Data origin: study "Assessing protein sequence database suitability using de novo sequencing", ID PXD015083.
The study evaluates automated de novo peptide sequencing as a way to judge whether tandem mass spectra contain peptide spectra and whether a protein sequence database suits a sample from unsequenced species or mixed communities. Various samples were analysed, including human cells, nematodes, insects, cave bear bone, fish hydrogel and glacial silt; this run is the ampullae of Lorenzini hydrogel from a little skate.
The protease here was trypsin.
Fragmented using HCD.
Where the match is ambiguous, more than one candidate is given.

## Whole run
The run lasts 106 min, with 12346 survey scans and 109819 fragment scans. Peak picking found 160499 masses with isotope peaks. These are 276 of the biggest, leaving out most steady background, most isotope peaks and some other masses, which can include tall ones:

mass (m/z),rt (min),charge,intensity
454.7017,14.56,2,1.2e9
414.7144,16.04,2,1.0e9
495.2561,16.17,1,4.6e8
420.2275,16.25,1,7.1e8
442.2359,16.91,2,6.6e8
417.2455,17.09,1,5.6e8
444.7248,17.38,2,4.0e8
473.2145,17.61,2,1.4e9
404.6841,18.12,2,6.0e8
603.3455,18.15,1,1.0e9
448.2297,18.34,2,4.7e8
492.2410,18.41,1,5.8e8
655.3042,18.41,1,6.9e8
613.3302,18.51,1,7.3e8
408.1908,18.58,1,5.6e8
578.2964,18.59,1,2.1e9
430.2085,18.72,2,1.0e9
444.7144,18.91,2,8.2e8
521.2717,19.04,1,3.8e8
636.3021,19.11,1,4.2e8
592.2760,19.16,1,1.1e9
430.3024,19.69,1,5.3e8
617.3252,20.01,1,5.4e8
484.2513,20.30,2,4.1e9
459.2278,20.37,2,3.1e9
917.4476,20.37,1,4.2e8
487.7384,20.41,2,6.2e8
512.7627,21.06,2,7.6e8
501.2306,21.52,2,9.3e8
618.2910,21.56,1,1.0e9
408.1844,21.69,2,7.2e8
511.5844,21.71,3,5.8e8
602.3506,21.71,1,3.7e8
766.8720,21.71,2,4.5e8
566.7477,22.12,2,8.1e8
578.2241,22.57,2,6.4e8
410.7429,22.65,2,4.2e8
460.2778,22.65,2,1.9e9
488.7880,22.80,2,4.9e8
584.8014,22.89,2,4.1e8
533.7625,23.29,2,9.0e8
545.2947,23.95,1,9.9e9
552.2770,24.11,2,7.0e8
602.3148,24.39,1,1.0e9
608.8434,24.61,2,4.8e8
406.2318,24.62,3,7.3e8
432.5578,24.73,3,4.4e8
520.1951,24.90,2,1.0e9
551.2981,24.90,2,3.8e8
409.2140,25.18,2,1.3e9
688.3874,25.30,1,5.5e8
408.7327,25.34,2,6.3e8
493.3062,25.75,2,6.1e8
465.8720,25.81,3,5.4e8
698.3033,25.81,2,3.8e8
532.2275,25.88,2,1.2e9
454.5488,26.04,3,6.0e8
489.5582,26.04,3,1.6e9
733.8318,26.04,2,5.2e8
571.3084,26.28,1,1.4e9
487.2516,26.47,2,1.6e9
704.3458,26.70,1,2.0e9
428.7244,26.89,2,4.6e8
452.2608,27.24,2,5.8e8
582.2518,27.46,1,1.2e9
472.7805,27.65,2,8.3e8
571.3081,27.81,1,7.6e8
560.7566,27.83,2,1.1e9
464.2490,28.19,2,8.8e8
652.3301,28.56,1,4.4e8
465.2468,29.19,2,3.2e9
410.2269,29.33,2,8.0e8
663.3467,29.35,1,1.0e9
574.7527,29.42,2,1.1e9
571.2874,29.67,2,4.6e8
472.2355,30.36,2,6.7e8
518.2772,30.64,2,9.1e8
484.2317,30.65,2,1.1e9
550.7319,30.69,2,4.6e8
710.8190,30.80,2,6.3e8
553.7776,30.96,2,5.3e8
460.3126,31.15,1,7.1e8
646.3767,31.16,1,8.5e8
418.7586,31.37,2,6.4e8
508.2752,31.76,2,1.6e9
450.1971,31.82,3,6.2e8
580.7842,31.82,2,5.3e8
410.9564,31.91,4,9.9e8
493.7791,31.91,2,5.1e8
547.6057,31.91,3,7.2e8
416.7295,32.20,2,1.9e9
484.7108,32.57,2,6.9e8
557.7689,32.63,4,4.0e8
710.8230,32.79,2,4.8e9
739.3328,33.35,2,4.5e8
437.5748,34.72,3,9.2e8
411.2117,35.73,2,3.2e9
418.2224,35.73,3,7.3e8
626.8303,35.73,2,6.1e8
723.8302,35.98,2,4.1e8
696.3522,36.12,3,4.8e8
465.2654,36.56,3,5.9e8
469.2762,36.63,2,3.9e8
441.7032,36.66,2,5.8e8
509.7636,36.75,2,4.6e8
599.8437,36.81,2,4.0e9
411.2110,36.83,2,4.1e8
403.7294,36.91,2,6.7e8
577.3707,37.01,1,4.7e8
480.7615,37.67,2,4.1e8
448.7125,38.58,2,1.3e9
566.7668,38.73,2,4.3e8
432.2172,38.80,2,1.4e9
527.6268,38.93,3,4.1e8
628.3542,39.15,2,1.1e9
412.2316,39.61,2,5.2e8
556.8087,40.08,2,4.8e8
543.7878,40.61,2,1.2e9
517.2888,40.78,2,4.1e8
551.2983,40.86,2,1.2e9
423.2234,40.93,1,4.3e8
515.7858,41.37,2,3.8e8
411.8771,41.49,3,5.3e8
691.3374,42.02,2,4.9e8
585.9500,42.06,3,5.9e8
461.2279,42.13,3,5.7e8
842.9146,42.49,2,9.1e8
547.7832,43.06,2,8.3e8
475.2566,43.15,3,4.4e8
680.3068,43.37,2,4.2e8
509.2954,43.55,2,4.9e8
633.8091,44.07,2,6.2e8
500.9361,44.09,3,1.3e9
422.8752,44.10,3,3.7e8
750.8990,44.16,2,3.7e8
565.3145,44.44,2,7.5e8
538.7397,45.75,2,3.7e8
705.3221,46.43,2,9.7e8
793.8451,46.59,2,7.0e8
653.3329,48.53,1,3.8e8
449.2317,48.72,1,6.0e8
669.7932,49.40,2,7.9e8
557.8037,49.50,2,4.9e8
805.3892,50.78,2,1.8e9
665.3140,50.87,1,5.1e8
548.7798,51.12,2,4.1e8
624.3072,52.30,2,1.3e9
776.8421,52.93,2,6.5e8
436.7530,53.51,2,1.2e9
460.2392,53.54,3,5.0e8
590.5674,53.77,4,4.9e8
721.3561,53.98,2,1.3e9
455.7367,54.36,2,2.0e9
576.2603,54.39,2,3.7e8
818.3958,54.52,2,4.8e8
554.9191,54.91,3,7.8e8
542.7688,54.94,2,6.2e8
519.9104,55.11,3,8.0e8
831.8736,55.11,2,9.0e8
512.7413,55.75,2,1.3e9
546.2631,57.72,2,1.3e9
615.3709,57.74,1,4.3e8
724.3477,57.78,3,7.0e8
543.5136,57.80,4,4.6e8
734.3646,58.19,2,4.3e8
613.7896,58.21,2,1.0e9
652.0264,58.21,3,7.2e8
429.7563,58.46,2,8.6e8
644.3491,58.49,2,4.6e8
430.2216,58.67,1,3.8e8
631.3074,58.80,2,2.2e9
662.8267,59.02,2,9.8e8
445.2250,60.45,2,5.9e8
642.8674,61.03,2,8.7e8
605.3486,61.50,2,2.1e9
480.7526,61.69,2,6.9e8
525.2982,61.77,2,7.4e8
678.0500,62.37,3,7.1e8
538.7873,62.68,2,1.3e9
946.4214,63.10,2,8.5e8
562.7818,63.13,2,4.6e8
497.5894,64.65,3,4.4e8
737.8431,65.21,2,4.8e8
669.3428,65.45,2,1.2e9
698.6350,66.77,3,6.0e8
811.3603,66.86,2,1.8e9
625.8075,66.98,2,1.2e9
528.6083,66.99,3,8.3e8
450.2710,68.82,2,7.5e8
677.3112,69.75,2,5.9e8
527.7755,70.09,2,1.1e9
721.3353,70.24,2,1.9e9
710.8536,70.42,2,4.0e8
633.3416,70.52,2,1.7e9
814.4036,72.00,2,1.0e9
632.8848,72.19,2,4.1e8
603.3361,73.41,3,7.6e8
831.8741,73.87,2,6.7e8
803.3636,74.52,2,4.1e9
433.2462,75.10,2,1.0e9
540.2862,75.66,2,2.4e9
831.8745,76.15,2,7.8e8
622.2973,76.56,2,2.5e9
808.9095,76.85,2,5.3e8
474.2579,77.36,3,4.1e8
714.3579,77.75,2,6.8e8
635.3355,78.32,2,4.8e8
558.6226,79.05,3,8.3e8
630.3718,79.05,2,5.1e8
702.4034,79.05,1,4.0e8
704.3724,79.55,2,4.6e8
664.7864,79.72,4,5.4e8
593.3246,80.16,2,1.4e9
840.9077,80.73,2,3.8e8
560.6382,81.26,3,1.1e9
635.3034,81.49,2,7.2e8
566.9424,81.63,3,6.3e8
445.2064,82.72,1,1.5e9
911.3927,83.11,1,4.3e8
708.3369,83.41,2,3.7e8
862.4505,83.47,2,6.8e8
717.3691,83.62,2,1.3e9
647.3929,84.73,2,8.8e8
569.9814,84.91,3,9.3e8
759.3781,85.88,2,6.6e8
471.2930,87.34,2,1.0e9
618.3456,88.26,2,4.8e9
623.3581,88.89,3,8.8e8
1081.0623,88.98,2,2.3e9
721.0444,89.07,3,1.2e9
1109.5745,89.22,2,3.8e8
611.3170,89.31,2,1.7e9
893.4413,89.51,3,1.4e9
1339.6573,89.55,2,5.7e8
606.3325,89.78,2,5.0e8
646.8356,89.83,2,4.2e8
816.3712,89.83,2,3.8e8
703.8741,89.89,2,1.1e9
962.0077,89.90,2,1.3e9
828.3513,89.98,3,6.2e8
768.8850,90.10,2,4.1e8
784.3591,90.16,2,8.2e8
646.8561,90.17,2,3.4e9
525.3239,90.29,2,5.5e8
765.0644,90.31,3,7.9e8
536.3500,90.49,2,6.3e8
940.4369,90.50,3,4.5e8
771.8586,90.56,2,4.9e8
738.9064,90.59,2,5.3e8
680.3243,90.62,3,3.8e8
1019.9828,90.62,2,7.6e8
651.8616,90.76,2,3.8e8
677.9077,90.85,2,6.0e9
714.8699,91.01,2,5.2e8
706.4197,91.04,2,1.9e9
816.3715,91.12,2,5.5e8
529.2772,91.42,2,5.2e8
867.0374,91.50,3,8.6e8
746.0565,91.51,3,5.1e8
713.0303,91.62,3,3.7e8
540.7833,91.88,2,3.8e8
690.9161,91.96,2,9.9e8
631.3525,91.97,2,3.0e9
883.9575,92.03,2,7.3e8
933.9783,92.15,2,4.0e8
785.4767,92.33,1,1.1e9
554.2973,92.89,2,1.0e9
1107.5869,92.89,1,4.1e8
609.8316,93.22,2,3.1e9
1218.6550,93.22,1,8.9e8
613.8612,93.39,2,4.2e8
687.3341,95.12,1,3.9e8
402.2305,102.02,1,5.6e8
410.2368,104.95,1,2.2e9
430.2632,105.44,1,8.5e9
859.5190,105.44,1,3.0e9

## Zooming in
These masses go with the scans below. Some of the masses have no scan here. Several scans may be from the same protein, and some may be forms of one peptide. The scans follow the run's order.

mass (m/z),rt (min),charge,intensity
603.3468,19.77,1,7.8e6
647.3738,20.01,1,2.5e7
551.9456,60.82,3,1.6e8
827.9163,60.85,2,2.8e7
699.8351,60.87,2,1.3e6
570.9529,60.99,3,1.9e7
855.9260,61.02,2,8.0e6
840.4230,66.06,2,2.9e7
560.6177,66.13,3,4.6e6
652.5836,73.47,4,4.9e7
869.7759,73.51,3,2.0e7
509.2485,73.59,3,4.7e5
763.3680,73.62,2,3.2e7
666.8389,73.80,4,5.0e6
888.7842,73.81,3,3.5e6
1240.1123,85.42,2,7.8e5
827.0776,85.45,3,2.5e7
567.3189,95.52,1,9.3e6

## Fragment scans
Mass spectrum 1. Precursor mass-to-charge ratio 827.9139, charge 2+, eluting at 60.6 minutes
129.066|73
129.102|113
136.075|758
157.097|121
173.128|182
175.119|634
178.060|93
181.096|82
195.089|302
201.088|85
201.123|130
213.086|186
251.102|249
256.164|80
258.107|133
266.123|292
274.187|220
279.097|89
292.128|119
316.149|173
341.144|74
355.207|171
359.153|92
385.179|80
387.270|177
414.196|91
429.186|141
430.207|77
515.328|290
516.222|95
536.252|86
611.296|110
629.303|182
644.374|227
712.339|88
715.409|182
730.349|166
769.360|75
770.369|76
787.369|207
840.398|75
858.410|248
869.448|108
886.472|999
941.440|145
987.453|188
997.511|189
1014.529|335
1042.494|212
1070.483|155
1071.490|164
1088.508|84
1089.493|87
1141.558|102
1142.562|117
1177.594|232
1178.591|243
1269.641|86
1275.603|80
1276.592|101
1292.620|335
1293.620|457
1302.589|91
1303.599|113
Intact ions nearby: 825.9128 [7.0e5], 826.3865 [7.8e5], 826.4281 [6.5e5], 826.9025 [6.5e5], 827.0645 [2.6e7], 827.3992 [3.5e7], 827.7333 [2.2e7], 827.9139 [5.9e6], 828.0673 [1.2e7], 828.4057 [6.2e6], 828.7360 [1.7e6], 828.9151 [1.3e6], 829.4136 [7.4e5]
Suggested sequence: VGVEGAVTGWDLDHAK isolated at M+1 [90%]
Protein: Haptoglobin (J7FHC4, Leucoraja erinaceus)
Fragment assignments:
1042.494  y9
355.207  y3
1071.490  b11
941.440  y8
201.123  y2-NH3
157.097  b2
1142.562  y10 isotope
129.102  a2
1141.558  y10
256.164  b3
769.360  y15-NH3(2+)

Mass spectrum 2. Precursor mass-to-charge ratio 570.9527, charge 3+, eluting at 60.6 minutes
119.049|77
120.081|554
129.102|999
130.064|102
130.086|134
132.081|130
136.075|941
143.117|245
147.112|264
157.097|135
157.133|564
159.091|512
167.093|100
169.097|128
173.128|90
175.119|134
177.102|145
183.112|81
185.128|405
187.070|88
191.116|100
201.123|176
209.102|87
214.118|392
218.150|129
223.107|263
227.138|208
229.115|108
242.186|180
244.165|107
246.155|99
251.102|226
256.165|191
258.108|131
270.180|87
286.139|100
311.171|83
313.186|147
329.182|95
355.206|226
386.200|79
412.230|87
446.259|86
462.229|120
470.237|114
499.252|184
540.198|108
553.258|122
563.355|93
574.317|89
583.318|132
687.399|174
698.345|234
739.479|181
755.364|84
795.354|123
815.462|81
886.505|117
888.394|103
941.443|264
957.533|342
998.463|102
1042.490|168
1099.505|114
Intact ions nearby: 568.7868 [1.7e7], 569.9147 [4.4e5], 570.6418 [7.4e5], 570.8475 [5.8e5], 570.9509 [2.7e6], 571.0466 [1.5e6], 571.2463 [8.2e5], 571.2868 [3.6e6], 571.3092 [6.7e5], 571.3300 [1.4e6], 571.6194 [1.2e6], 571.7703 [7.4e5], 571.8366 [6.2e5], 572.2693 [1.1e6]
Suggested sequence: (cam)-VGVEGAVTGWDLDHAK [90%]
Protein: Haptoglobin (J7FHC4, Leucoraja erinaceus)
Fragment assignments:
129.102  a1
159.091  W immonium
214.118  b2
941.443  y8
147.112  y1
698.345  y6
355.206  y3
499.252  b5
201.123  y2-NH3
1042.490  y9
313.186  b3
157.097  b1
130.086  y1-NH3
583.318  y5
258.108  internal EGA
218.150  y2
470.237  y4
286.139  internal GVE
329.182  internal GAVT

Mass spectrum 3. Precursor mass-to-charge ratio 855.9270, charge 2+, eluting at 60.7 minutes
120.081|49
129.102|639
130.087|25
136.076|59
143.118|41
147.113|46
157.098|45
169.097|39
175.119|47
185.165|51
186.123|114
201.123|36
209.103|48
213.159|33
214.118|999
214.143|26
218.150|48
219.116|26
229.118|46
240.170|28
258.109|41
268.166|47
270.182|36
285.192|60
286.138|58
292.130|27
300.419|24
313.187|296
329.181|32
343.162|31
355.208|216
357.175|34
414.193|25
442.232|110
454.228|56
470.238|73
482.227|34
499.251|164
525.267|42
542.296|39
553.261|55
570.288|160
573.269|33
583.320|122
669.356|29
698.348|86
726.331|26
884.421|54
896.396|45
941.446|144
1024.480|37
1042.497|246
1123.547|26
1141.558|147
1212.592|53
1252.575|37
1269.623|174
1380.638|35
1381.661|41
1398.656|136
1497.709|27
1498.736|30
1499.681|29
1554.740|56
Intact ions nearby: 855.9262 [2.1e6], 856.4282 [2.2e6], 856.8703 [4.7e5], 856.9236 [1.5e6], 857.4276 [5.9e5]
Same neutral mass as scan 2, at another charge and at about the same time. The peaks in common include scan 2's y1, y2, y3, y4, y5, y6, y8 and y9.
Suggested sequence: (cam)-VGVEGAVTGWDLDHAK [90%]
Protein: Haptoglobin (J7FHC4, Leucoraja erinaceus)
Fragment assignments:
214.118  b2
129.102  a1
313.187  b3
1042.497  y9
355.208  y3
1269.623  y12
499.251  b5
570.288  b6
1141.558  y10
941.446  y8
1398.656  y13
583.320  y5
186.123  a2
442.232  b4
698.348  y6
470.238  y4
285.192  a3
286.138  internal GVE
1554.740  y15
884.421  y7
1212.592  y11
209.103  internal HA
218.150  y2
147.113  y1
229.118  internal VE
157.098  b1
258.109  internal EGA
542.296  a6
1024.480  y9-H2O
201.123  y2-NH3
1380.638  y13-H2O
357.175  internal VEGA
329.181  internal GAVT
343.162  internal GVEG
669.356  b7
1123.547  y10-H2O
130.087  y1-NH3

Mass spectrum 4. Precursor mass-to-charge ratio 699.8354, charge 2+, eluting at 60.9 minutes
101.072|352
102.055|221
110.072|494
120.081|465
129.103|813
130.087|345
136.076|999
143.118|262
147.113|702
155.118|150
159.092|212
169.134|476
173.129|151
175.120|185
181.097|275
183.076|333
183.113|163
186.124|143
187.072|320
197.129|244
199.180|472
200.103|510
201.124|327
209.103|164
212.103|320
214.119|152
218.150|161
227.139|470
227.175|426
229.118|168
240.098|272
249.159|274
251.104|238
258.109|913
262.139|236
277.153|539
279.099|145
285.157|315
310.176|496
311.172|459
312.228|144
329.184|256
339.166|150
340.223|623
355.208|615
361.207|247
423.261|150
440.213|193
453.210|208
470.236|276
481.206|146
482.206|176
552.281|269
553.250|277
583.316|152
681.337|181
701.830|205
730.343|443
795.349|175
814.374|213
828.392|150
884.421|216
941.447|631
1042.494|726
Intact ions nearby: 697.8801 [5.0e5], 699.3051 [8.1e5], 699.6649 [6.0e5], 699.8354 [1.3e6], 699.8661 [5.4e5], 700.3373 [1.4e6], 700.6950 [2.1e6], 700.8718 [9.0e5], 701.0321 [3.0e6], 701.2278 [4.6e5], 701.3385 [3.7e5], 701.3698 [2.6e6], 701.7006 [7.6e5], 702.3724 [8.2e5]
Compared with scan 2, the neutral mass is about 312.18 Da lighter. The peaks in common include scan 2's y1, y2, y3, y4, y5, y8 and y9. Moved by the same mass: that scan's b5 to 187.072 (b2 here).
Suggested sequence: EGAVTGWDLDHAK [99%]
Protein: Haptoglobin (J7FHC4, Leucoraja erinaceus)
Fragment assignments:
258.109  b3
129.103  y1-H2O
1042.494  y9
147.113  y1
941.447  y8
355.208  y3
110.072  H immonium
130.087  y1-NH3
201.124  y2-NH3
187.072  b2
470.236  y4
240.098  b3-H2O
329.184  internal GAVT
102.055  a1
884.421  y7
159.092  W immonium
453.210  y4-NH3
440.213  b5-H2O
218.150  y2
583.316  y5
339.166  b4-H2O
481.206  internal DLDH

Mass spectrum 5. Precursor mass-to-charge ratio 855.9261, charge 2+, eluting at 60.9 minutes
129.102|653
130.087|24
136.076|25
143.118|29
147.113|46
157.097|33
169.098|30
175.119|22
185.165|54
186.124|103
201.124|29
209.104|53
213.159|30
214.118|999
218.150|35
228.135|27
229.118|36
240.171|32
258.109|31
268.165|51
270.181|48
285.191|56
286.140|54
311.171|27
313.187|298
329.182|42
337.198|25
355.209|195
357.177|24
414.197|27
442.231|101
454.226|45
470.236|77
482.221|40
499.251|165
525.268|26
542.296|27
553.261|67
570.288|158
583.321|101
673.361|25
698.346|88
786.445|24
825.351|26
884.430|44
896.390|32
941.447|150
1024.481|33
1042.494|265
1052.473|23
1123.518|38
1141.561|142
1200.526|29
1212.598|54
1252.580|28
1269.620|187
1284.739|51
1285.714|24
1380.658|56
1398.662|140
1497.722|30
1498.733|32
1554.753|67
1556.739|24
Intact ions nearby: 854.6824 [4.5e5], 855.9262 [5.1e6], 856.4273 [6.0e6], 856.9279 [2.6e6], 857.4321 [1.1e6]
The same neutral mass as scan 2, at another charge and at about the same time. The peaks in common include scan 2's y1, y2, y3, y4, y5, y6, y8 and y9.
Suggested sequence: (cam)-VGVEGAVTGWDLDHAK [90%]
Protein: Haptoglobin (J7FHC4, Leucoraja erinaceus)
Fragment assignments:
214.118  b2
129.102  a1
313.187  b3
1042.494  y9
355.209  y3
1269.620  y12
499.251  b5
570.288  b6
941.447  y8
1141.561  y10
1398.662  y13
186.124  a2
442.231  b4
583.321  y5
698.346  y6
470.236  y4
1554.753  y15
285.191  a3
1380.658  y13-H2O
286.140  internal GVE
1212.598  y11
209.104  internal HA
147.113  y1
884.430  y7
329.182  internal GAVT
229.118  internal VE
218.150  y2
1024.481  y9-H2O
157.097  b1
1498.733  y14 isotope
258.109  internal EGA
1497.722  y14
201.124  y2-NH3
542.296  a6
228.135  internal GAV
337.198  y3-H2O
357.177  internal VEGA
130.087  y1-NH3

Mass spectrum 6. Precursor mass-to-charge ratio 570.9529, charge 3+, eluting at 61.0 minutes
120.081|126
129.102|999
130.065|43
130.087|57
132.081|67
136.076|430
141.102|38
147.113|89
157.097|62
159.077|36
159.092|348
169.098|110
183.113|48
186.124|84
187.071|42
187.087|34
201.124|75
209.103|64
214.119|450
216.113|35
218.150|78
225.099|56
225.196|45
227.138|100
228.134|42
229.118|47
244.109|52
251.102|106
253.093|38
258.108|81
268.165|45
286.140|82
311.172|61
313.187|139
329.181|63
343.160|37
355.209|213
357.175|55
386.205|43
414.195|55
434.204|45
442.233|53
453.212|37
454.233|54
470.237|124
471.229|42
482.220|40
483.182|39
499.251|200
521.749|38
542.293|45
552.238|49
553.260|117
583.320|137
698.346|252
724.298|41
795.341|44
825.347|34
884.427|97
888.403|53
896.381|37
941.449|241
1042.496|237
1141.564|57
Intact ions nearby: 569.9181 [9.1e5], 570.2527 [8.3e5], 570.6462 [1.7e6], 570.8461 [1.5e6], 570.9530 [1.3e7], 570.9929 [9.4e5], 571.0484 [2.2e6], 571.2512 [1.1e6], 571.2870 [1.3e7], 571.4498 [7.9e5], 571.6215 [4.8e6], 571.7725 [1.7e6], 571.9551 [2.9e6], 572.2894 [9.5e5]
The same precursor as scan 2 and at about the same time. The peaks in common include that scan's y1, y2, y3, y4, y5, y6, y8 and y9.
Suggested sequence: (cam)-VGVEGAVTGWDLDHAK [90%]
Protein: Haptoglobin (J7FHC4, Leucoraja erinaceus)
Fragment assignments:
129.102  a1
214.119  b2
159.092  W immonium
698.346  y6
941.449  y8
1042.496  y9
355.209  y3
499.251  b5
313.187  b3
583.320  y5
470.237  y4
884.427  y7
147.113  y1
186.124  a2
286.140  internal GVE
258.108  internal EGA
218.150  y2
201.124  y2-NH3
209.103  internal HA
329.181  internal GAVT
157.097  b1
1141.564  y10
130.087  y1-NH3
225.099  internal DH-CO
357.175  internal VEGA
442.233  b4
244.109  internal GW
229.118  internal VE
434.204  y7-NH3(2+)
187.071  internal EG
228.134  internal GAV
471.229  y8(2+)
521.749  y9(2+)
253.093  internal DH
453.212  y4-NH3
343.160  internal GVEG
159.077  internal TG
216.113  internal GW-CO

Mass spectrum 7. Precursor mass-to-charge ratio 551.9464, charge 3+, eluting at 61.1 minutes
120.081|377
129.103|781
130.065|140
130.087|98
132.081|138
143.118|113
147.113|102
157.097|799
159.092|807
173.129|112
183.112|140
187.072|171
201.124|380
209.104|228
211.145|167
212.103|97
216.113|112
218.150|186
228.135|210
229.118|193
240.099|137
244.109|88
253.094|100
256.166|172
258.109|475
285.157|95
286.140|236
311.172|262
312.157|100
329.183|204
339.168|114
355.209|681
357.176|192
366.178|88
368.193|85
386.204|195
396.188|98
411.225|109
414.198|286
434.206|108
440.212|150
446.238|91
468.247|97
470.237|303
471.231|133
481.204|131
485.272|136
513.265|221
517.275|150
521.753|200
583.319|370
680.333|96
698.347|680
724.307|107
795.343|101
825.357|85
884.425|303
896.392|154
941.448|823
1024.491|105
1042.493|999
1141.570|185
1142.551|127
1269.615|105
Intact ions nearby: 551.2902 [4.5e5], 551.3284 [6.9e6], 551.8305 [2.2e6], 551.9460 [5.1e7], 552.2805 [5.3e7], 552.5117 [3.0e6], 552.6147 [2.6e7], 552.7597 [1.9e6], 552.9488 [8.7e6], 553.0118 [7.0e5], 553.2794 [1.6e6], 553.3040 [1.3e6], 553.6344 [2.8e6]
Against scan 2, the neutral mass is about 57.02 Da lighter. The peaks in common include scan 2's y1, y2, y3, y4, y5, y6, y8 and y9. Shifted by that mass: that scan's b2 to 157.097, b3 to 256.166.
Suggested sequence: VGVEGAVTGWDLDHAK [99%]
Protein: Haptoglobin (J7FHC4, Leucoraja erinaceus)
Fragment assignments:
1042.493  y9
941.448  y8
159.092  W immonium
157.097  b2
129.103  a2
355.209  y3
698.347  y6
258.109  internal EGA
201.124  y2-NH3
583.319  y5
470.237  y4
884.425  y7
286.140  internal GVE
209.104  internal HA
513.265  b6
228.135  internal GAV
329.183  internal GAVT
521.753  y9(2+)
229.118  internal VE
357.176  internal VEGA
218.150  y2
1141.570  y10
256.166  b3
187.072  internal EG
240.099  internal EGA-H2O
485.272  a6
471.231  y8(2+)
481.204  internal DLDH
216.113  internal GW-CO
434.206  y7-NH3(2+)
1269.615  y12
1024.491  y9-H2O
147.113  y1
253.094  internal DH
130.087  y1-NH3
680.333  y6-H2O
366.178  internal LDH
244.109  internal GW

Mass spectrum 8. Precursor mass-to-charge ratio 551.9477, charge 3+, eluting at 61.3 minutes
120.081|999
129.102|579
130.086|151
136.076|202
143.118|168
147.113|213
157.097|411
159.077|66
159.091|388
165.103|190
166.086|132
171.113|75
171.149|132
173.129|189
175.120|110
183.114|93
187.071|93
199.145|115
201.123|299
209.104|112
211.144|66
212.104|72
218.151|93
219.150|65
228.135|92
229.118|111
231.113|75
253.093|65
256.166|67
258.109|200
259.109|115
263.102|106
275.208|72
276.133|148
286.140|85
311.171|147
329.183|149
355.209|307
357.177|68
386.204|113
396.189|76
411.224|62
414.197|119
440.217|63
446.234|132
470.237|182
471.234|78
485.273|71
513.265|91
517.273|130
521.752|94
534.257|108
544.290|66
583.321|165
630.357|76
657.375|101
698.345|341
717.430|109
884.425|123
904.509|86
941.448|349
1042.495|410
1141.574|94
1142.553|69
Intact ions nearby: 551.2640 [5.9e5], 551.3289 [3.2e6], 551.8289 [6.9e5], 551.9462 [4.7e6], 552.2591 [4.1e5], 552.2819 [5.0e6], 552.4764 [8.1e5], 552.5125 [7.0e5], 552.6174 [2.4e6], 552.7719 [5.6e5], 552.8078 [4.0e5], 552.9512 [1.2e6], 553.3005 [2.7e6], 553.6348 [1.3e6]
The same precursor as scan 7 and at about the same time. Recurring here: scan 7's y4, y5, y6, y7, y8, y9, y9(2+) and y10.
Suggested sequence: VGVEGAVTGWDLDHAK [99%]
Protein: Haptoglobin (J7FHC4, Leucoraja erinaceus)
Fragment assignments:
129.102  a2
157.097  b2
1042.495  y9
159.091  W immonium
941.448  y8
698.345  y6
355.209  y3
201.123  y2-NH3
147.113  y1
258.109  internal EGA
470.237  y4
143.118  internal AV-CO
583.321  y5
130.086  y1-NH3
329.183  internal GAVT
884.425  y7
209.104  internal HA
229.118  internal VE
1141.574  y10
521.752  y9(2+)
218.151  y2
187.071  internal EG
228.135  internal GAV
513.265  b6
286.140  internal GVE
171.113  internal AV
485.273  a6
357.177  internal VEGA
256.166  b3
159.077  internal TG
253.093  internal DH

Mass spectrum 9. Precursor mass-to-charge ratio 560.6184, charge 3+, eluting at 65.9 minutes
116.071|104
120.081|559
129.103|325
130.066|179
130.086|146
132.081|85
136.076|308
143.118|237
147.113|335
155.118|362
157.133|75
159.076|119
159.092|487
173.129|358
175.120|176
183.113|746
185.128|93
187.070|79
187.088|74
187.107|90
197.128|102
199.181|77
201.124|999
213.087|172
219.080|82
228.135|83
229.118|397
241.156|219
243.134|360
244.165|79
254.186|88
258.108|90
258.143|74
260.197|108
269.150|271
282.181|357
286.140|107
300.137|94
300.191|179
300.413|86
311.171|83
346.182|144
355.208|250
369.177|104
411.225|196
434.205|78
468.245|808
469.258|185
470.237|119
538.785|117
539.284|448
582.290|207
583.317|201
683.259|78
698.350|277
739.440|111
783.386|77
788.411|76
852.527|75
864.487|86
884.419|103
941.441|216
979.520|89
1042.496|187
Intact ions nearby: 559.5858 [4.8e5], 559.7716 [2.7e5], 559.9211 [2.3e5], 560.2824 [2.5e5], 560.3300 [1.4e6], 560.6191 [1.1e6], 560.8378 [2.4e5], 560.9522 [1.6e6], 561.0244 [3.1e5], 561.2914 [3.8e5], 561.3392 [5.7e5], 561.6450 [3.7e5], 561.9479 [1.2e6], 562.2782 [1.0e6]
Compared with scan 8, this peptide measures about 26.01 Da heavier. The peaks in common include scan 8's y1, y3, y4, y5, y6, y7, y8 and y9. Shifted by that mass: that scan's b2 to 183.113, b3 to 282.181, b6 to 539.284.
Suggested sequence: (+26)-VGVEGAVTGWDLDHAK [90%]
Protein: Haptoglobin (J7FHC4, Leucoraja erinaceus)
Fragment assignments:
201.124  y2-NH3
468.245  b5
183.113  b2
159.092  W immonium
539.284  b6
229.118  internal VE
155.118  a2
282.181  b3
147.113  y1
129.103  y1-H2O
698.350  y6
355.208  y3
941.441  y8
583.317  y5
411.225  b4
1042.496  y9
130.086  y1-NH3
470.237  y4
159.076  internal TG
286.140  internal GVE
884.419  y7
258.108  internal EGA
254.186  a3
228.135  internal GAV
187.070  internal EG
434.205  y7-NH3(2+)
258.143  internal VTG

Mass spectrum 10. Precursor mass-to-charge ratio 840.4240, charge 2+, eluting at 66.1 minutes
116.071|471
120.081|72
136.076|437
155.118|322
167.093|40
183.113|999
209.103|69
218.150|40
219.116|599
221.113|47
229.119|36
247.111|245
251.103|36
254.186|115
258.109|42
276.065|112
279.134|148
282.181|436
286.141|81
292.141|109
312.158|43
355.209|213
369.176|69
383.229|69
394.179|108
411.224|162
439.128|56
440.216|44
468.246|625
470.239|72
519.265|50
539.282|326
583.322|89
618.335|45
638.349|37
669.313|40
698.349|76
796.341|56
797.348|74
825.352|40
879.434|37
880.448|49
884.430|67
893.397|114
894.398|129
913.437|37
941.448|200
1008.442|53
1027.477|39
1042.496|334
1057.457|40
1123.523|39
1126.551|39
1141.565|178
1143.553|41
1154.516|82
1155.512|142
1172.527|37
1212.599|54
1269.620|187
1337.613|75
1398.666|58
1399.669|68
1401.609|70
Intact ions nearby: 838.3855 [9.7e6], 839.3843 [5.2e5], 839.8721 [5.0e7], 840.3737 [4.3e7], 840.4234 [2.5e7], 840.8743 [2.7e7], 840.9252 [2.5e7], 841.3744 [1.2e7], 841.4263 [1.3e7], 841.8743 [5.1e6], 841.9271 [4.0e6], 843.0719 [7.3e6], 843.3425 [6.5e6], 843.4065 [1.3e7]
Same neutral mass as scan 9, in a different charge state and at about the same time. The peaks in common include that scan's b6, y3, y4, y5, y6, y7, y8 and y9.
Suggested sequence: (+26)-VGVEGAVTGWDLDHAK [90%]
Protein: Haptoglobin (J7FHC4, Leucoraja erinaceus)
Fragment assignments:
183.113  b2
468.246  b5
282.181  b3
1042.496  y9
539.282  b6
155.118  a2
355.209  y3
941.448  y8
1269.620  y12
1141.565  y10
411.224  b4
254.186  a3
583.322  y5
286.141  internal GVE
698.349  y6
470.239  y4
383.229  a4
209.103  internal HA
1399.669  y13 isotope
884.430  y7
1398.666  y13
1212.599  y11
258.109  internal EGA
218.150  y2
638.349  b7
229.119  internal VE

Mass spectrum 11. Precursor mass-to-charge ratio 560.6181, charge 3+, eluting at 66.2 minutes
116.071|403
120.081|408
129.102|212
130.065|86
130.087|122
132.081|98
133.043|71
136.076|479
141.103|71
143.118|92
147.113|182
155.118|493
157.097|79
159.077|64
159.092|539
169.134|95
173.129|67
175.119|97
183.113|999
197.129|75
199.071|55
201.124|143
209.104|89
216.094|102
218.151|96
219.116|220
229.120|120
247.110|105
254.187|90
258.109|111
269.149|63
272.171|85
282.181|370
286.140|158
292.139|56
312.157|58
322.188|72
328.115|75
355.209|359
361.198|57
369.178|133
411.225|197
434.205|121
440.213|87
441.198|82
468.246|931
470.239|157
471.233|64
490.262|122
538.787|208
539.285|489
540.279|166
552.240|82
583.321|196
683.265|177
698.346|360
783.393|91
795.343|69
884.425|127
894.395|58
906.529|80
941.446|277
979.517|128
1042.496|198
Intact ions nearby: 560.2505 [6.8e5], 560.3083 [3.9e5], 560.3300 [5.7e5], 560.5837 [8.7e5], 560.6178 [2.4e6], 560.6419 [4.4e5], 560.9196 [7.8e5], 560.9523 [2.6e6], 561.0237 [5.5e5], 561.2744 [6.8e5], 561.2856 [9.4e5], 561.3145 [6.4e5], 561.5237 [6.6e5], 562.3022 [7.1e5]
Same precursor as scan 9 and at about the same time. Recurring here: that scan's y1, y3, y4, y5, y6, y7, y8 and y9.
Suggested sequence: (+26)-VGVEGAVTGWDLDHAK [90%]
Protein: Haptoglobin (J7FHC4, Leucoraja erinaceus)
Fragment assignments:
183.113  b2
468.246  b5
159.092  W immonium
155.118  a2
539.285  b6
282.181  b3
698.346  y6
355.209  y3
941.446  y8
129.102  y1-H2O
1042.496  y9
411.225  b4
583.321  y5
147.113  y1
286.140  internal GVE
470.239  y4
201.124  y2-NH3
884.425  y7
130.087  y1-NH3
434.205  y7-NH3(2+)
229.120  internal VE
258.109  internal EGA
218.151  y2
254.187  a3
209.104  internal HA
157.097  internal GV
471.233  y8(2+)
159.077  internal TG

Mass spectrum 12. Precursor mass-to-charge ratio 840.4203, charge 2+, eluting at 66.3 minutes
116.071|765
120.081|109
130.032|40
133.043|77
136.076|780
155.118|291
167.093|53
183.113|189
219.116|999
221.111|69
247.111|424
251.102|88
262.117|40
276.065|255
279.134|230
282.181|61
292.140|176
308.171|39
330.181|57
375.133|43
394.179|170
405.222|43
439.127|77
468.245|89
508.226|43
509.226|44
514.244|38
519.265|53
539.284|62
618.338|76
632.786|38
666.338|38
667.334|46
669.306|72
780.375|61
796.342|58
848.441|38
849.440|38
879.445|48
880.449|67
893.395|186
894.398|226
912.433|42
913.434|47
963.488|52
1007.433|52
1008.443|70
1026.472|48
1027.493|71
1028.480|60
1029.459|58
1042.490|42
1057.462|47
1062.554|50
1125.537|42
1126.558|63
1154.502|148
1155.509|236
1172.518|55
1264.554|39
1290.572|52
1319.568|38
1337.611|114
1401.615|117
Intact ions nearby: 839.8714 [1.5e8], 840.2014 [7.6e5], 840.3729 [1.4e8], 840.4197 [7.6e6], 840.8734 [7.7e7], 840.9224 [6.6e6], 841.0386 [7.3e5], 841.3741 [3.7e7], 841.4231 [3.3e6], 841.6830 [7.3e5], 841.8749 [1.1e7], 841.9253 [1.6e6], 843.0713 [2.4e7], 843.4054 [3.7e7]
Suggested sequence: (+26)-VGVEGAVTGWDLDHAK [25%]; another sequence or form [75%]
Protein: Haptoglobin (J7FHC4, Leucoraja erinaceus), if the peptide is right
Fragment assignments:
155.118  a2
183.113  b2
468.245  b5
539.284  b6
282.181  b3
1042.490  y9

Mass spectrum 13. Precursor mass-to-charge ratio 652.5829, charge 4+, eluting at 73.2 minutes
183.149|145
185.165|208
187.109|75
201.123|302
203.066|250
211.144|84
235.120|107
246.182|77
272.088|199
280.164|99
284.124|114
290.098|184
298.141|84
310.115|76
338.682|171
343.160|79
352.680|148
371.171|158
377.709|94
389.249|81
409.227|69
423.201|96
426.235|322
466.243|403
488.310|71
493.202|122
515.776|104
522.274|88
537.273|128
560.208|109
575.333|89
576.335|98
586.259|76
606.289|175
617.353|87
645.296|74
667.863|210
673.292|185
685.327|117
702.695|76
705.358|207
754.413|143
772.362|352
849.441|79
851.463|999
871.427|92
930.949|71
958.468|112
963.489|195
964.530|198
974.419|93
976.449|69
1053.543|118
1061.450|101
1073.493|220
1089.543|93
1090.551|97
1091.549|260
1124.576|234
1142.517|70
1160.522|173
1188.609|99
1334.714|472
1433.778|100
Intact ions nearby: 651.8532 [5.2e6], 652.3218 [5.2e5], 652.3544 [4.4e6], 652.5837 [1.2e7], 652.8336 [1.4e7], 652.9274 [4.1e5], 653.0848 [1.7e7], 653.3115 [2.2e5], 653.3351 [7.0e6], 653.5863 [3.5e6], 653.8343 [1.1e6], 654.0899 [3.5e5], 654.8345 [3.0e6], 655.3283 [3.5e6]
Suggested sequence: LSDSVSYGDHIVPIC(cam)LPHEELVK [99%]
Protein: Haptoglobin (J7FHC4, Leucoraja erinaceus)
Fragment assignments:
851.463  y7
1334.714  y11
426.235  y7(2+)
201.123  b2
1124.576  y9
667.863  y11(2+)
705.358  internal PHEELV
272.088  internal SDS-H2O
964.530  y8
290.098  internal SDS
606.289  internal PHEEL
754.413  y6
493.202  internal PHEE
1053.543  y18(2+)
1061.450  b10
1433.778  y12
423.201  internal GDHI
377.709  y6(2+)
617.353  y5
298.141  b3-H2O
246.182  y2
702.695  y18(3+)
310.115  internal GDH
488.310  y4

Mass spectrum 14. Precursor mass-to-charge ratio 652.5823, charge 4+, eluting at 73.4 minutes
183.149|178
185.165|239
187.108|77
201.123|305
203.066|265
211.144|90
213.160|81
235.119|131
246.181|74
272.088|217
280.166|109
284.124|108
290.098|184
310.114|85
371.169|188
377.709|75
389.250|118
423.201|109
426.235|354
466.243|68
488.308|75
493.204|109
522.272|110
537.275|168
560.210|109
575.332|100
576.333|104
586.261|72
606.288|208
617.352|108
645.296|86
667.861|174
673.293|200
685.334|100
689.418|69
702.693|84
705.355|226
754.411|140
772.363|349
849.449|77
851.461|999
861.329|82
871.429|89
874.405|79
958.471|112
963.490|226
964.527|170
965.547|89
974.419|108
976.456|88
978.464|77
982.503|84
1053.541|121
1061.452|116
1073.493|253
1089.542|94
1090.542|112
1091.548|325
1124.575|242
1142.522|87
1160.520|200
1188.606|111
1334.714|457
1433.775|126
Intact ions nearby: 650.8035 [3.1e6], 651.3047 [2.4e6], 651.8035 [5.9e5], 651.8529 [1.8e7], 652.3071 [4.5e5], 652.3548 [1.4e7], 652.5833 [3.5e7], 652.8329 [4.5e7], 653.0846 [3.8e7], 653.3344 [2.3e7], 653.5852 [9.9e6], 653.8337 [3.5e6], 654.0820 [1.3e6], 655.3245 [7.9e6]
The same precursor as scan 13 and at about the same time. Shared peaks include that scan's y7, y7(2+), y9, y11, y11(2+), y12, y18(2+) and y18(3+).
Suggested sequence: LSDSVSYGDHIVPIC(cam)LPHEELVK [99%]
Protein: Haptoglobin (J7FHC4, Leucoraja erinaceus)
Fragment assignments:
851.461  y7
1334.714  y11
426.235  y7(2+)
201.123  b2
1124.575  y9
705.355  internal PHEELV
272.088  internal SDS-H2O
606.288  internal PHEEL
290.098  internal SDS
667.861  y11(2+)
754.411  y6
1433.775  y12
1053.541  y18(2+)
1061.452  b10
493.204  internal PHEE
423.201  internal GDHI
617.352  y5
310.114  internal GDH
702.693  y18(3+)
488.308  y4
377.709  y6(2+)
246.181  y2

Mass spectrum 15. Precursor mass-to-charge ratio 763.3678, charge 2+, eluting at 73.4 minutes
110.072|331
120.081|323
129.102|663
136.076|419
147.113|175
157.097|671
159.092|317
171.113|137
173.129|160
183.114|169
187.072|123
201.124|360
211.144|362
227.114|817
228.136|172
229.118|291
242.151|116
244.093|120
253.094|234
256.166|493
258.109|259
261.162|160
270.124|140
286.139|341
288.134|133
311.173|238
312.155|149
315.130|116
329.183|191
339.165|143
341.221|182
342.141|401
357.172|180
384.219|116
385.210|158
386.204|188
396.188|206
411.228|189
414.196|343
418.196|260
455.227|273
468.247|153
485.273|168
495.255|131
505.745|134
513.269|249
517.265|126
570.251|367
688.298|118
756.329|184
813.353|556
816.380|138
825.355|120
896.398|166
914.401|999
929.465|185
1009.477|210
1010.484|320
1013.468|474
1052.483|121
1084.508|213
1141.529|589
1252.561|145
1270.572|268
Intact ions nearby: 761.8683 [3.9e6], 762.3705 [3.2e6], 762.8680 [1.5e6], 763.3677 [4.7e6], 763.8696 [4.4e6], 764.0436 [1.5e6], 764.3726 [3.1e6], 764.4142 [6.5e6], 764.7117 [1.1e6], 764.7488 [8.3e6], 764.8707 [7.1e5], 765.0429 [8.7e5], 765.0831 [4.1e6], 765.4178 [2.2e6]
Compared with scan 7, this peptide measures about 128.10 Da lighter. Shared peaks include scan 7's b2, b3 and b6. Moved by the same mass: scan 7's y3 to 227.114 (y2 here), y4 to 342.141 (y3 here), y5 to 455.227 (y4 here), y6 to 570.251 (y5 here), y7 to 756.329 (y6 here).
Suggested sequence: VGVEGAVTGWDLDHA [99%]
Protein: Haptoglobin (J7FHC4, Leucoraja erinaceus)
Fragment assignments:
914.401  y8
227.114  y2
157.097  b2
129.102  a2
1141.529  y11
813.353  y7
256.166  b3
1013.468  y9
342.141  y3
570.251  y5
201.124  internal VT
286.139  internal GVE
110.072  H immonium
159.092  W immonium
229.118  internal VE
455.227  y4
1270.572  y12
258.109  internal EGA
513.269  b6
253.094  internal DH
1084.508  y10
329.183  internal GAVT
756.329  y6
228.136  internal GAV
183.114  internal VT-H2O
485.273  a6
896.398  y8-H2O
173.129  internal VT-CO
385.210  b4
1252.561  y12-H2O
171.113  internal AV
495.255  b6-H2O
187.072  internal EG

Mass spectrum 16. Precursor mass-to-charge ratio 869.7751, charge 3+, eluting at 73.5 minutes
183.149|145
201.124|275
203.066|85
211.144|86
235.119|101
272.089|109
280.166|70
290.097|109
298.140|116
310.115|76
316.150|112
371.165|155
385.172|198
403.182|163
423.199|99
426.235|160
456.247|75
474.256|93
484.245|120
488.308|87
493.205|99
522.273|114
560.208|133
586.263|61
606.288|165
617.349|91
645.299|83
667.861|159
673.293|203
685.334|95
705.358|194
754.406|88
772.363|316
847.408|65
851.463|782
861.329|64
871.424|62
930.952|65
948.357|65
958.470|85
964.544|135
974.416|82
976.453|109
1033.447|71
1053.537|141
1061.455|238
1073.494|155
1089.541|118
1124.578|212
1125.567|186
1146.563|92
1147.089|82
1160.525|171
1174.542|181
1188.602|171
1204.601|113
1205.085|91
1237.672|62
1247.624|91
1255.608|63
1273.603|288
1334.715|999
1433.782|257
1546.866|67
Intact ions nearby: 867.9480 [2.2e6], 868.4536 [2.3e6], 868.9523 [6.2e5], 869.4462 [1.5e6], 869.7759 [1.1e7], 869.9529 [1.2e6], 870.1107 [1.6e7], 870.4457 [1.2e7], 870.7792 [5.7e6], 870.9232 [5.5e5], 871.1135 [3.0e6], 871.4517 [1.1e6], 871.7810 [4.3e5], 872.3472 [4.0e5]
The same neutral mass as scan 13, in a different charge state and at about the same time. Shared peaks include that scan's y7, y7(2+), y8, y9, y11, y11(2+), y12 and y18(2+).
Suggested sequence: LSDSVSYGDHIVPIC(cam)LPHEELVK [99%]
Protein: Haptoglobin (J7FHC4, Leucoraja erinaceus)
Fragment assignments:
1334.715  y11
851.463  y7
1273.603  b12
201.124  b2
1433.782  y12
1061.455  b10
1124.578  y9
385.172  b4-H2O
705.358  internal PHEELV
1174.542  b11
606.288  internal PHEEL
403.182  b4
426.235  y7(2+)
667.861  y11(2+)
183.149  internal PI-CO
1053.537  y18(2+)
964.544  y8
484.245  b5-H2O
298.140  b3-H2O
316.150  b3
290.097  internal SDS
272.089  internal SDS-H2O
235.119  internal PH
493.205  internal PHEE
423.199  internal GDHI
1247.624  y22(2+)
617.349  y5
754.406  y6
488.308  y4
211.144  internal PI
203.066  internal SD
310.115  internal GDH
1546.866  y13
1237.672  y10

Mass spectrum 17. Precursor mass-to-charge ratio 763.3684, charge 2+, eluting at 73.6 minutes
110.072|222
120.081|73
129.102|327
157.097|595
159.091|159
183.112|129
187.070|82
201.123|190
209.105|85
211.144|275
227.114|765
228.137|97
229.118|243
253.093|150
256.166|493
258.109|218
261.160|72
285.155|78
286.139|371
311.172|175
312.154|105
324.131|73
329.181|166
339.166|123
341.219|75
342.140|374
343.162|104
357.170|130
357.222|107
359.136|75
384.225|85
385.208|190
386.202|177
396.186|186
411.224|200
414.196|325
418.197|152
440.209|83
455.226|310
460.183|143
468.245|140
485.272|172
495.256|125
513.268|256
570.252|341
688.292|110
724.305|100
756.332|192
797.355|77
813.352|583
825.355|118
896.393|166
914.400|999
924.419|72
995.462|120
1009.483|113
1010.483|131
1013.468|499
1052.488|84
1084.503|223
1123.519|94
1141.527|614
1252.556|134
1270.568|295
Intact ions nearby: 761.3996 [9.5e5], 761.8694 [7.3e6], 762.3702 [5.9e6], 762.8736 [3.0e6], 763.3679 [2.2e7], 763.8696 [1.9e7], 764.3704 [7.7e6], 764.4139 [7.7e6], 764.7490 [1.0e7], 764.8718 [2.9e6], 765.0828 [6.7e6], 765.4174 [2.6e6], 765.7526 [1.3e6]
Same precursor as scan 15 and at about the same time. Recurring here: scan 15's y5, y6, y7, y8, y9, y10, y11 and y12.
Suggested sequence: VGVEGAVTGWDLDHA [99%]
Protein: Haptoglobin (J7FHC4, Leucoraja erinaceus)
Fragment assignments:
914.400  y8
227.114  y2
1141.527  y11
157.097  b2
813.352  y7
1013.468  y9
256.166  b3
342.140  y3
286.139  internal GVE
570.252  y5
129.102  a2
455.226  y4
1270.568  y12
513.268  b6
229.118  internal VE
1084.503  y10
110.072  H immonium
258.109  internal EGA
756.332  y6
385.208  b4
201.123  internal VT
485.272  a6
896.393  y8-H2O
329.181  internal GAVT
159.091  W immonium
253.093  internal DH
460.183  internal TGWD
1252.556  y12-H2O
183.112  internal VT-H2O
495.256  b6-H2O
995.462  y9-H2O
343.162  internal GVEG
1123.519  y11-H2O
209.105  y2-H2O
187.070  internal EG
359.136  internal GWD
324.131  y3-H2O

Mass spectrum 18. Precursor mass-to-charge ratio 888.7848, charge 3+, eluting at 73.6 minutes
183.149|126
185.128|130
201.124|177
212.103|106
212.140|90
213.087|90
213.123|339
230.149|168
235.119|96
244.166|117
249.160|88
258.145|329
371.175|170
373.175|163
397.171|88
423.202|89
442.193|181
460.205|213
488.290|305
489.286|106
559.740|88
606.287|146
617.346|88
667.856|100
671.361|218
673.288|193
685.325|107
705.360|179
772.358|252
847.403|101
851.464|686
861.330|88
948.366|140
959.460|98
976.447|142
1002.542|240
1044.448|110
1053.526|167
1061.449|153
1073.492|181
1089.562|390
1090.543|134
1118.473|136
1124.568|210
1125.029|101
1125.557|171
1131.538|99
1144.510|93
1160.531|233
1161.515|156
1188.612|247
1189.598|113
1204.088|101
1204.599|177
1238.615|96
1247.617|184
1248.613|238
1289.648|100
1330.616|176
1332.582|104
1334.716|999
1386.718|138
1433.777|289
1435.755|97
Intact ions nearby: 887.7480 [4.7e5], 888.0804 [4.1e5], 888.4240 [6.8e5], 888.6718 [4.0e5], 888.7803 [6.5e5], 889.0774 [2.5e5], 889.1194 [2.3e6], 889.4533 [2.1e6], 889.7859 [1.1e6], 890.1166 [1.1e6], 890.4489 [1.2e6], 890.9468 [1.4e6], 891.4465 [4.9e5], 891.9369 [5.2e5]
Relative to scan 16, the neutral mass is about 57.03 Da heavier. Recurring here: scan 16's y5, y7, y9, y11, y11(2+), y12, y18(2+) and y22(2+). Moved by the same mass: scan 16's b3 to 373.175, b4 to 460.205, b10 to 1118.473, b12 to 1330.616.
Suggested sequence: (cam)-LSDSVSYGDHIVPIC(cam)LPHEELVK [80%]; another sequence or form [20%]
Protein: Haptoglobin (J7FHC4, Leucoraja erinaceus), if the peptide is right
Fragment assignments:
1334.716  y11
851.464  y7
258.145  b2
1433.777  y12
460.205  b4
1124.568  y9
1247.617  y22(2+)
442.193  b4-H2O
705.360  internal PHEELV
1204.599  y21(2+) isotope
1330.616  b12
371.175  internal PIC(cam)
230.149  a2
1053.526  y18(2+)
373.175  b3
606.287  internal PHEEL
1118.473  b10
1204.088  y21(2+)
667.856  y11(2+)
1238.615  y22-H2O(2+)
617.346  y5
559.740  b10(2+)

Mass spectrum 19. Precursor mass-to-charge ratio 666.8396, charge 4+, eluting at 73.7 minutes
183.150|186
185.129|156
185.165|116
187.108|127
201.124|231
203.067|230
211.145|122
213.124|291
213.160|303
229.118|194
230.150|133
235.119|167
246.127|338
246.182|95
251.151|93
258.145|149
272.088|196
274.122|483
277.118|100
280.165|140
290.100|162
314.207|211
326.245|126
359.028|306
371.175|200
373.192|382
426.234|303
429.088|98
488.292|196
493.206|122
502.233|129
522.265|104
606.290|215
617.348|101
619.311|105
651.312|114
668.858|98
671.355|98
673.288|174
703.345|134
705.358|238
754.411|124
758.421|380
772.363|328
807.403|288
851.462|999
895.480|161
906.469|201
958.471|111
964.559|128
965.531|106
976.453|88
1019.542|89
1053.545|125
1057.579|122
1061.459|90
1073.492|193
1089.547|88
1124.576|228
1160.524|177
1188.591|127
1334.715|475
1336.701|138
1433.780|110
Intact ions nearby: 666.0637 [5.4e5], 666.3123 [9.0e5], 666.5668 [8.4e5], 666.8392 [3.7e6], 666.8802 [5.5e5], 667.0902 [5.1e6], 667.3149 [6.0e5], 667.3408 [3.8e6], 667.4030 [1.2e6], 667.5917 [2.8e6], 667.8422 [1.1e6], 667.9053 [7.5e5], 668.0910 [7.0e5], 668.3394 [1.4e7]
Suggested sequence: (cam)-LSDSVSYGDHIVPIC(cam)LPHEELVK [30%]; another sequence or form [70%]
Protein: Haptoglobin (J7FHC4, Leucoraja erinaceus), if the peptide is right
Fragment assignments:
851.462  y7
1334.715  y11
426.234  y7(2+)
705.358  internal PHEELV
1124.576  y9
606.290  internal PHEEL
371.175  internal PIC(cam)
272.088  internal SDS-H2O
290.100  internal SDS
258.145  b2
230.150  a2
1053.545  y18(2+)
754.411  y6
493.206  internal PHEE
1433.780  y12
617.348  y5
246.182  y2

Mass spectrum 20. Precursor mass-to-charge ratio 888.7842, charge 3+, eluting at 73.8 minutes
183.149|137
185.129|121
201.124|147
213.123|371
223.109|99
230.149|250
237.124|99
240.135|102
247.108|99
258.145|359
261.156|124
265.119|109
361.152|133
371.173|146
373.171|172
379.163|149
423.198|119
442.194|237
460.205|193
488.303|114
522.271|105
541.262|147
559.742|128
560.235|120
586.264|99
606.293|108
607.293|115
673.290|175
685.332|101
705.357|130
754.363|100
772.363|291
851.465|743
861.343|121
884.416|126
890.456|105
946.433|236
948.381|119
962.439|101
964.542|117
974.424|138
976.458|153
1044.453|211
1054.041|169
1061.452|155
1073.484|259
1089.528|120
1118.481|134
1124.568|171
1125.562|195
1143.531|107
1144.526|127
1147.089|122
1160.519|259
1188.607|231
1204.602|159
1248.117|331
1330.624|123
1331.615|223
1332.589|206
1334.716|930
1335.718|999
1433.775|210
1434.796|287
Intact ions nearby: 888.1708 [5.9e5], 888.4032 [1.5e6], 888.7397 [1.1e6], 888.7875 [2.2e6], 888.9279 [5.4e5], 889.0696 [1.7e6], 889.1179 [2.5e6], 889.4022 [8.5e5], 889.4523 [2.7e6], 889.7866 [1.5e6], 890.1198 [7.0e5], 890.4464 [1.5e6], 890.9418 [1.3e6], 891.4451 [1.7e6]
Suggested sequence: (cam)-LSDSVSYGDHIVPIC(cam)LPHEELVK [35%]; another sequence or form [65%]
Protein: Haptoglobin (J7FHC4, Leucoraja erinaceus), if the peptide is right
Fragment assignments:
1335.718  y11 isotope
1334.716  y11
851.465  y7
258.145  b2
230.149  a2
442.194  b4-H2O
1433.775  y12
1125.562  y9 isotope
460.205  b4
373.171  b3
1124.568  y9
541.262  b5-H2O
371.173  internal PIC(cam)
1118.481  b10
705.357  internal PHEELV
559.742  b10(2+)
1144.526  b20-H2O(2+)
1330.624  b12
423.198  internal GDHI
964.542  y8
488.303  y4
240.135  b2-H2O

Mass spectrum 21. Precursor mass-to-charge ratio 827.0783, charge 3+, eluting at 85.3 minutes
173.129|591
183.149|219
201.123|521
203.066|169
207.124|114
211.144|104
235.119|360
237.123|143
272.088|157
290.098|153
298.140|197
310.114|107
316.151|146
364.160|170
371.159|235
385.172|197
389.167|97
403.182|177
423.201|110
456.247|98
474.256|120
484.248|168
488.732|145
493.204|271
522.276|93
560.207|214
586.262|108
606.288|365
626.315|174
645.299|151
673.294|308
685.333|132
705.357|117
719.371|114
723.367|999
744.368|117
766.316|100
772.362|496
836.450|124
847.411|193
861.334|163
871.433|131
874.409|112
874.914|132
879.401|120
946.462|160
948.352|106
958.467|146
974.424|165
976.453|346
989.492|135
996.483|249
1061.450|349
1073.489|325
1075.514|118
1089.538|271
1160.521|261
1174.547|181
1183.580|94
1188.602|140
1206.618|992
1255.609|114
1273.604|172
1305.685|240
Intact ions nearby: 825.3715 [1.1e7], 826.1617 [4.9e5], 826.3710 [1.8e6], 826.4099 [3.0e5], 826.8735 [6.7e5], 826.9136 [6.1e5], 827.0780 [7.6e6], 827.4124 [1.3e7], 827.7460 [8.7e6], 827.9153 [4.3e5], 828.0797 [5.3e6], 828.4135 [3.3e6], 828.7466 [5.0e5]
Against scan 14, the neutral mass is about 128.09 Da lighter. Shared peaks include that scan's b2 and b10. Shifted by that mass: that scan's y6 to 626.315 (y5 here), y7 to 723.367 (y6 here), y9 to 996.483 (y8 here), y11 to 1206.618 (y10 here), y12 to 1305.685 (y11 here).
Suggested sequence: LSDSVSYGDHIVPIC(cam)LPHEELV [99%]
Protein: Haptoglobin (J7FHC4, Leucoraja erinaceus)
Fragment assignments:
723.367  y6
1206.618  y10
173.129  a2
201.123  b2
606.288  internal PHEEL
235.119  internal PH
1061.450  b10
493.204  internal PHEE
996.483  y8
1305.685  y11
183.149  internal PI-CO
385.172  b4-H2O
298.140  b3-H2O
1174.547  b11
403.182  b4
626.315  y5
1273.604  b12
364.160  internal PHE
203.066  internal SD
272.088  internal SDS-H2O
290.098  internal SDS
316.151  b3
1188.602  y10-H2O
989.492  y17(2+)
836.450  y7
705.357  y6-H2O
207.124  internal PH-CO
423.201  internal GDHI
310.114  internal GDH
211.144  internal PI
389.167  internal SDSV
1183.580  y21(2+)

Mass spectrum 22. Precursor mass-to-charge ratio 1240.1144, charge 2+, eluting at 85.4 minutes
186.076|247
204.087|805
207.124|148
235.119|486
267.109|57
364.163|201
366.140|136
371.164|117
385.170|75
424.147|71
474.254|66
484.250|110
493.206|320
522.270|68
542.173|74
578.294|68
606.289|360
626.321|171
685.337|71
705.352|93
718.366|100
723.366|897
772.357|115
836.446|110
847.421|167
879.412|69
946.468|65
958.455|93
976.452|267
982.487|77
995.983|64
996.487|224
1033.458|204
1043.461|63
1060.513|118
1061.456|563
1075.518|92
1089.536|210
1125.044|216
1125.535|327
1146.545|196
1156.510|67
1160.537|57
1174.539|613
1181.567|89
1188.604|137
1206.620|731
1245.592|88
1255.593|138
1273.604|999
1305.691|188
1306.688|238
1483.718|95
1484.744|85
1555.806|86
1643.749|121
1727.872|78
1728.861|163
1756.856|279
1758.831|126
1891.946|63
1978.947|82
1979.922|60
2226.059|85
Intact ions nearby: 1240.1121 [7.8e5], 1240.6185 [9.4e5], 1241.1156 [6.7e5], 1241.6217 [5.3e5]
Same neutral mass as scan 21, at another charge and at about the same time. The peaks in common include that scan's b11, b12, y5, y6, y7, y8, y10 and y11.
Suggested sequence: LSDSVSYGDHIVPIC(cam)LPHEELV [99%]
Protein: Haptoglobin (J7FHC4, Leucoraja erinaceus)
Fragment assignments:
1273.604  b12
723.366  y6
1206.620  y10
1174.539  b11
1061.456  b10
235.119  internal PH
606.289  internal PHEEL
493.206  internal PHEE
1756.856  b16
1306.688  y11 isotope
996.487  y8
1125.044  b20(2+)
1033.458  a10
364.163  internal PHE
1146.545  a11
1305.691  y11
626.321  y5
1728.861  a16
207.124  internal PH-CO
1255.593  b12-H2O
1188.604  y10-H2O
1643.749  b15
1060.513  b19(2+)
836.446  y7
718.366  internal PIC(cam)LPH
1483.718  b14
705.352  y6-H2O
1181.567  b21(2+)
1555.806  y13
1727.872  y15
385.170  b4-H2O
1156.510  b11-H2O
995.983  b18(2+)
1043.461  b10-H2O
267.109  internal HE

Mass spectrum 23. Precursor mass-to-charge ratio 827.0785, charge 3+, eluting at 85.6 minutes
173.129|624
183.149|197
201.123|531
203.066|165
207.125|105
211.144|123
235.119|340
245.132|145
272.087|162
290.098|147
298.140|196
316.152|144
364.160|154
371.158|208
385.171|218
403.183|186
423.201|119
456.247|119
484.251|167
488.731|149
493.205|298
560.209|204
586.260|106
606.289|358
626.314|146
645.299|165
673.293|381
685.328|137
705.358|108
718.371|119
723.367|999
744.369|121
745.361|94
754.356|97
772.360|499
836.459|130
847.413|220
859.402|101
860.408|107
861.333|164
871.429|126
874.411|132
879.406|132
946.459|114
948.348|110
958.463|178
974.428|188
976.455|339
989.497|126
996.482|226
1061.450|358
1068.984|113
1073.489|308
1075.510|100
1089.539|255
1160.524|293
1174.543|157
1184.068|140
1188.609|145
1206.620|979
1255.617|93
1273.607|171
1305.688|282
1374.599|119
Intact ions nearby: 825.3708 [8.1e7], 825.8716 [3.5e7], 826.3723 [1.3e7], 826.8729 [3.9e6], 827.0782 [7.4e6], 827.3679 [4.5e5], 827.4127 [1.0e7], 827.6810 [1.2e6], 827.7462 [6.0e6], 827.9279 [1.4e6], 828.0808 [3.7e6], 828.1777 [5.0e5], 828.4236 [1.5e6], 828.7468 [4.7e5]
The same neutral mass as scan 22, at another charge and at about the same time. Shared peaks include that scan's b11, b12, y5, y6, y7, y8, y10 and y11.
Suggested sequence: LSDSVSYGDHIVPIC(cam)LPHEELV [99%]
Protein: Haptoglobin (J7FHC4, Leucoraja erinaceus)
Fragment assignments:
723.367  y6
1206.620  y10
173.129  a2
201.123  b2
1061.450  b10
606.289  internal PHEEL
235.119  internal PH
493.205  internal PHEE
1305.688  y11
996.482  y8
385.171  b4-H2O
183.149  internal PI-CO
298.140  b3-H2O
403.183  b4
1273.607  b12
203.066  internal SD
272.087  internal SDS-H2O
1174.543  b11
364.160  internal PHE
290.098  internal SDS
626.314  y5
1188.609  y10-H2O
316.152  b3
836.459  y7
989.497  y17(2+)
211.144  internal PI
718.371  internal PIC(cam)LPH
423.201  internal GDHI
705.358  y6-H2O
207.125  internal PH-CO

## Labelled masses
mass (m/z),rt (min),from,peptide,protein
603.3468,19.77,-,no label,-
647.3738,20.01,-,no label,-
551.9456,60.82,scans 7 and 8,VGVEGAVTGWDLDHAK,Haptoglobin (J7FHC4)
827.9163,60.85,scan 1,VGVEGAVTGWDLDHAK isolated at M+1,Haptoglobin (J7FHC4)
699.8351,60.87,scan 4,EGAVTGWDLDHAK,Haptoglobin (J7FHC4)
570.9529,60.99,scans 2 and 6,(cam)-VGVEGAVTGWDLDHAK,Haptoglobin (J7FHC4)
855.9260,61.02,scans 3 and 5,(cam)-VGVEGAVTGWDLDHAK,Haptoglobin (J7FHC4)
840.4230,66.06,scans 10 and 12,(+26)-VGVEGAVTGWDLDHAK,Haptoglobin (J7FHC4)
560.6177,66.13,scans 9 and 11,(+26)-VGVEGAVTGWDLDHAK,Haptoglobin (J7FHC4)
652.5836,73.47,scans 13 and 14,LSDSVSYGDHIVPIC(cam)LPHEELVK,Haptoglobin (J7FHC4)
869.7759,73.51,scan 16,LSDSVSYGDHIVPIC(cam)LPHEELVK,Haptoglobin (J7FHC4)
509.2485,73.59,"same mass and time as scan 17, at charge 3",VGVEGAVTGWDLDHA,Haptoglobin (J7FHC4)
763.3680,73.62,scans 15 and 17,VGVEGAVTGWDLDHA,Haptoglobin (J7FHC4)
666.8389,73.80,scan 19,(cam)-LSDSVSYGDHIVPIC(cam)LPHEELVK (only a guess),"Haptoglobin (J7FHC4), if the peptide is right"
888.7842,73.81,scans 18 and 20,(cam)-LSDSVSYGDHIVPIC(cam)LPHEELVK (uncertain),"Haptoglobin (J7FHC4), if the peptide is right"
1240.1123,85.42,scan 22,LSDSVSYGDHIVPIC(cam)LPHEELV,Haptoglobin (J7FHC4)
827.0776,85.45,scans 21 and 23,LSDSVSYGDHIVPIC(cam)LPHEELV,Haptoglobin (J7FHC4)
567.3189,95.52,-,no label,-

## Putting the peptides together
- Scans 1, 2, 3, 4, 5, 6, 7, 8, 9, 10, 11, 13, 14, 15, 16, 17, 21, 22 and 23: 5 peptides of Haptoglobin (J7FHC4, Leucoraja erinaceus). These scans cover residues 276-314 of its 417 residues. Scans 12, 18, 19 and 20 may belong here too.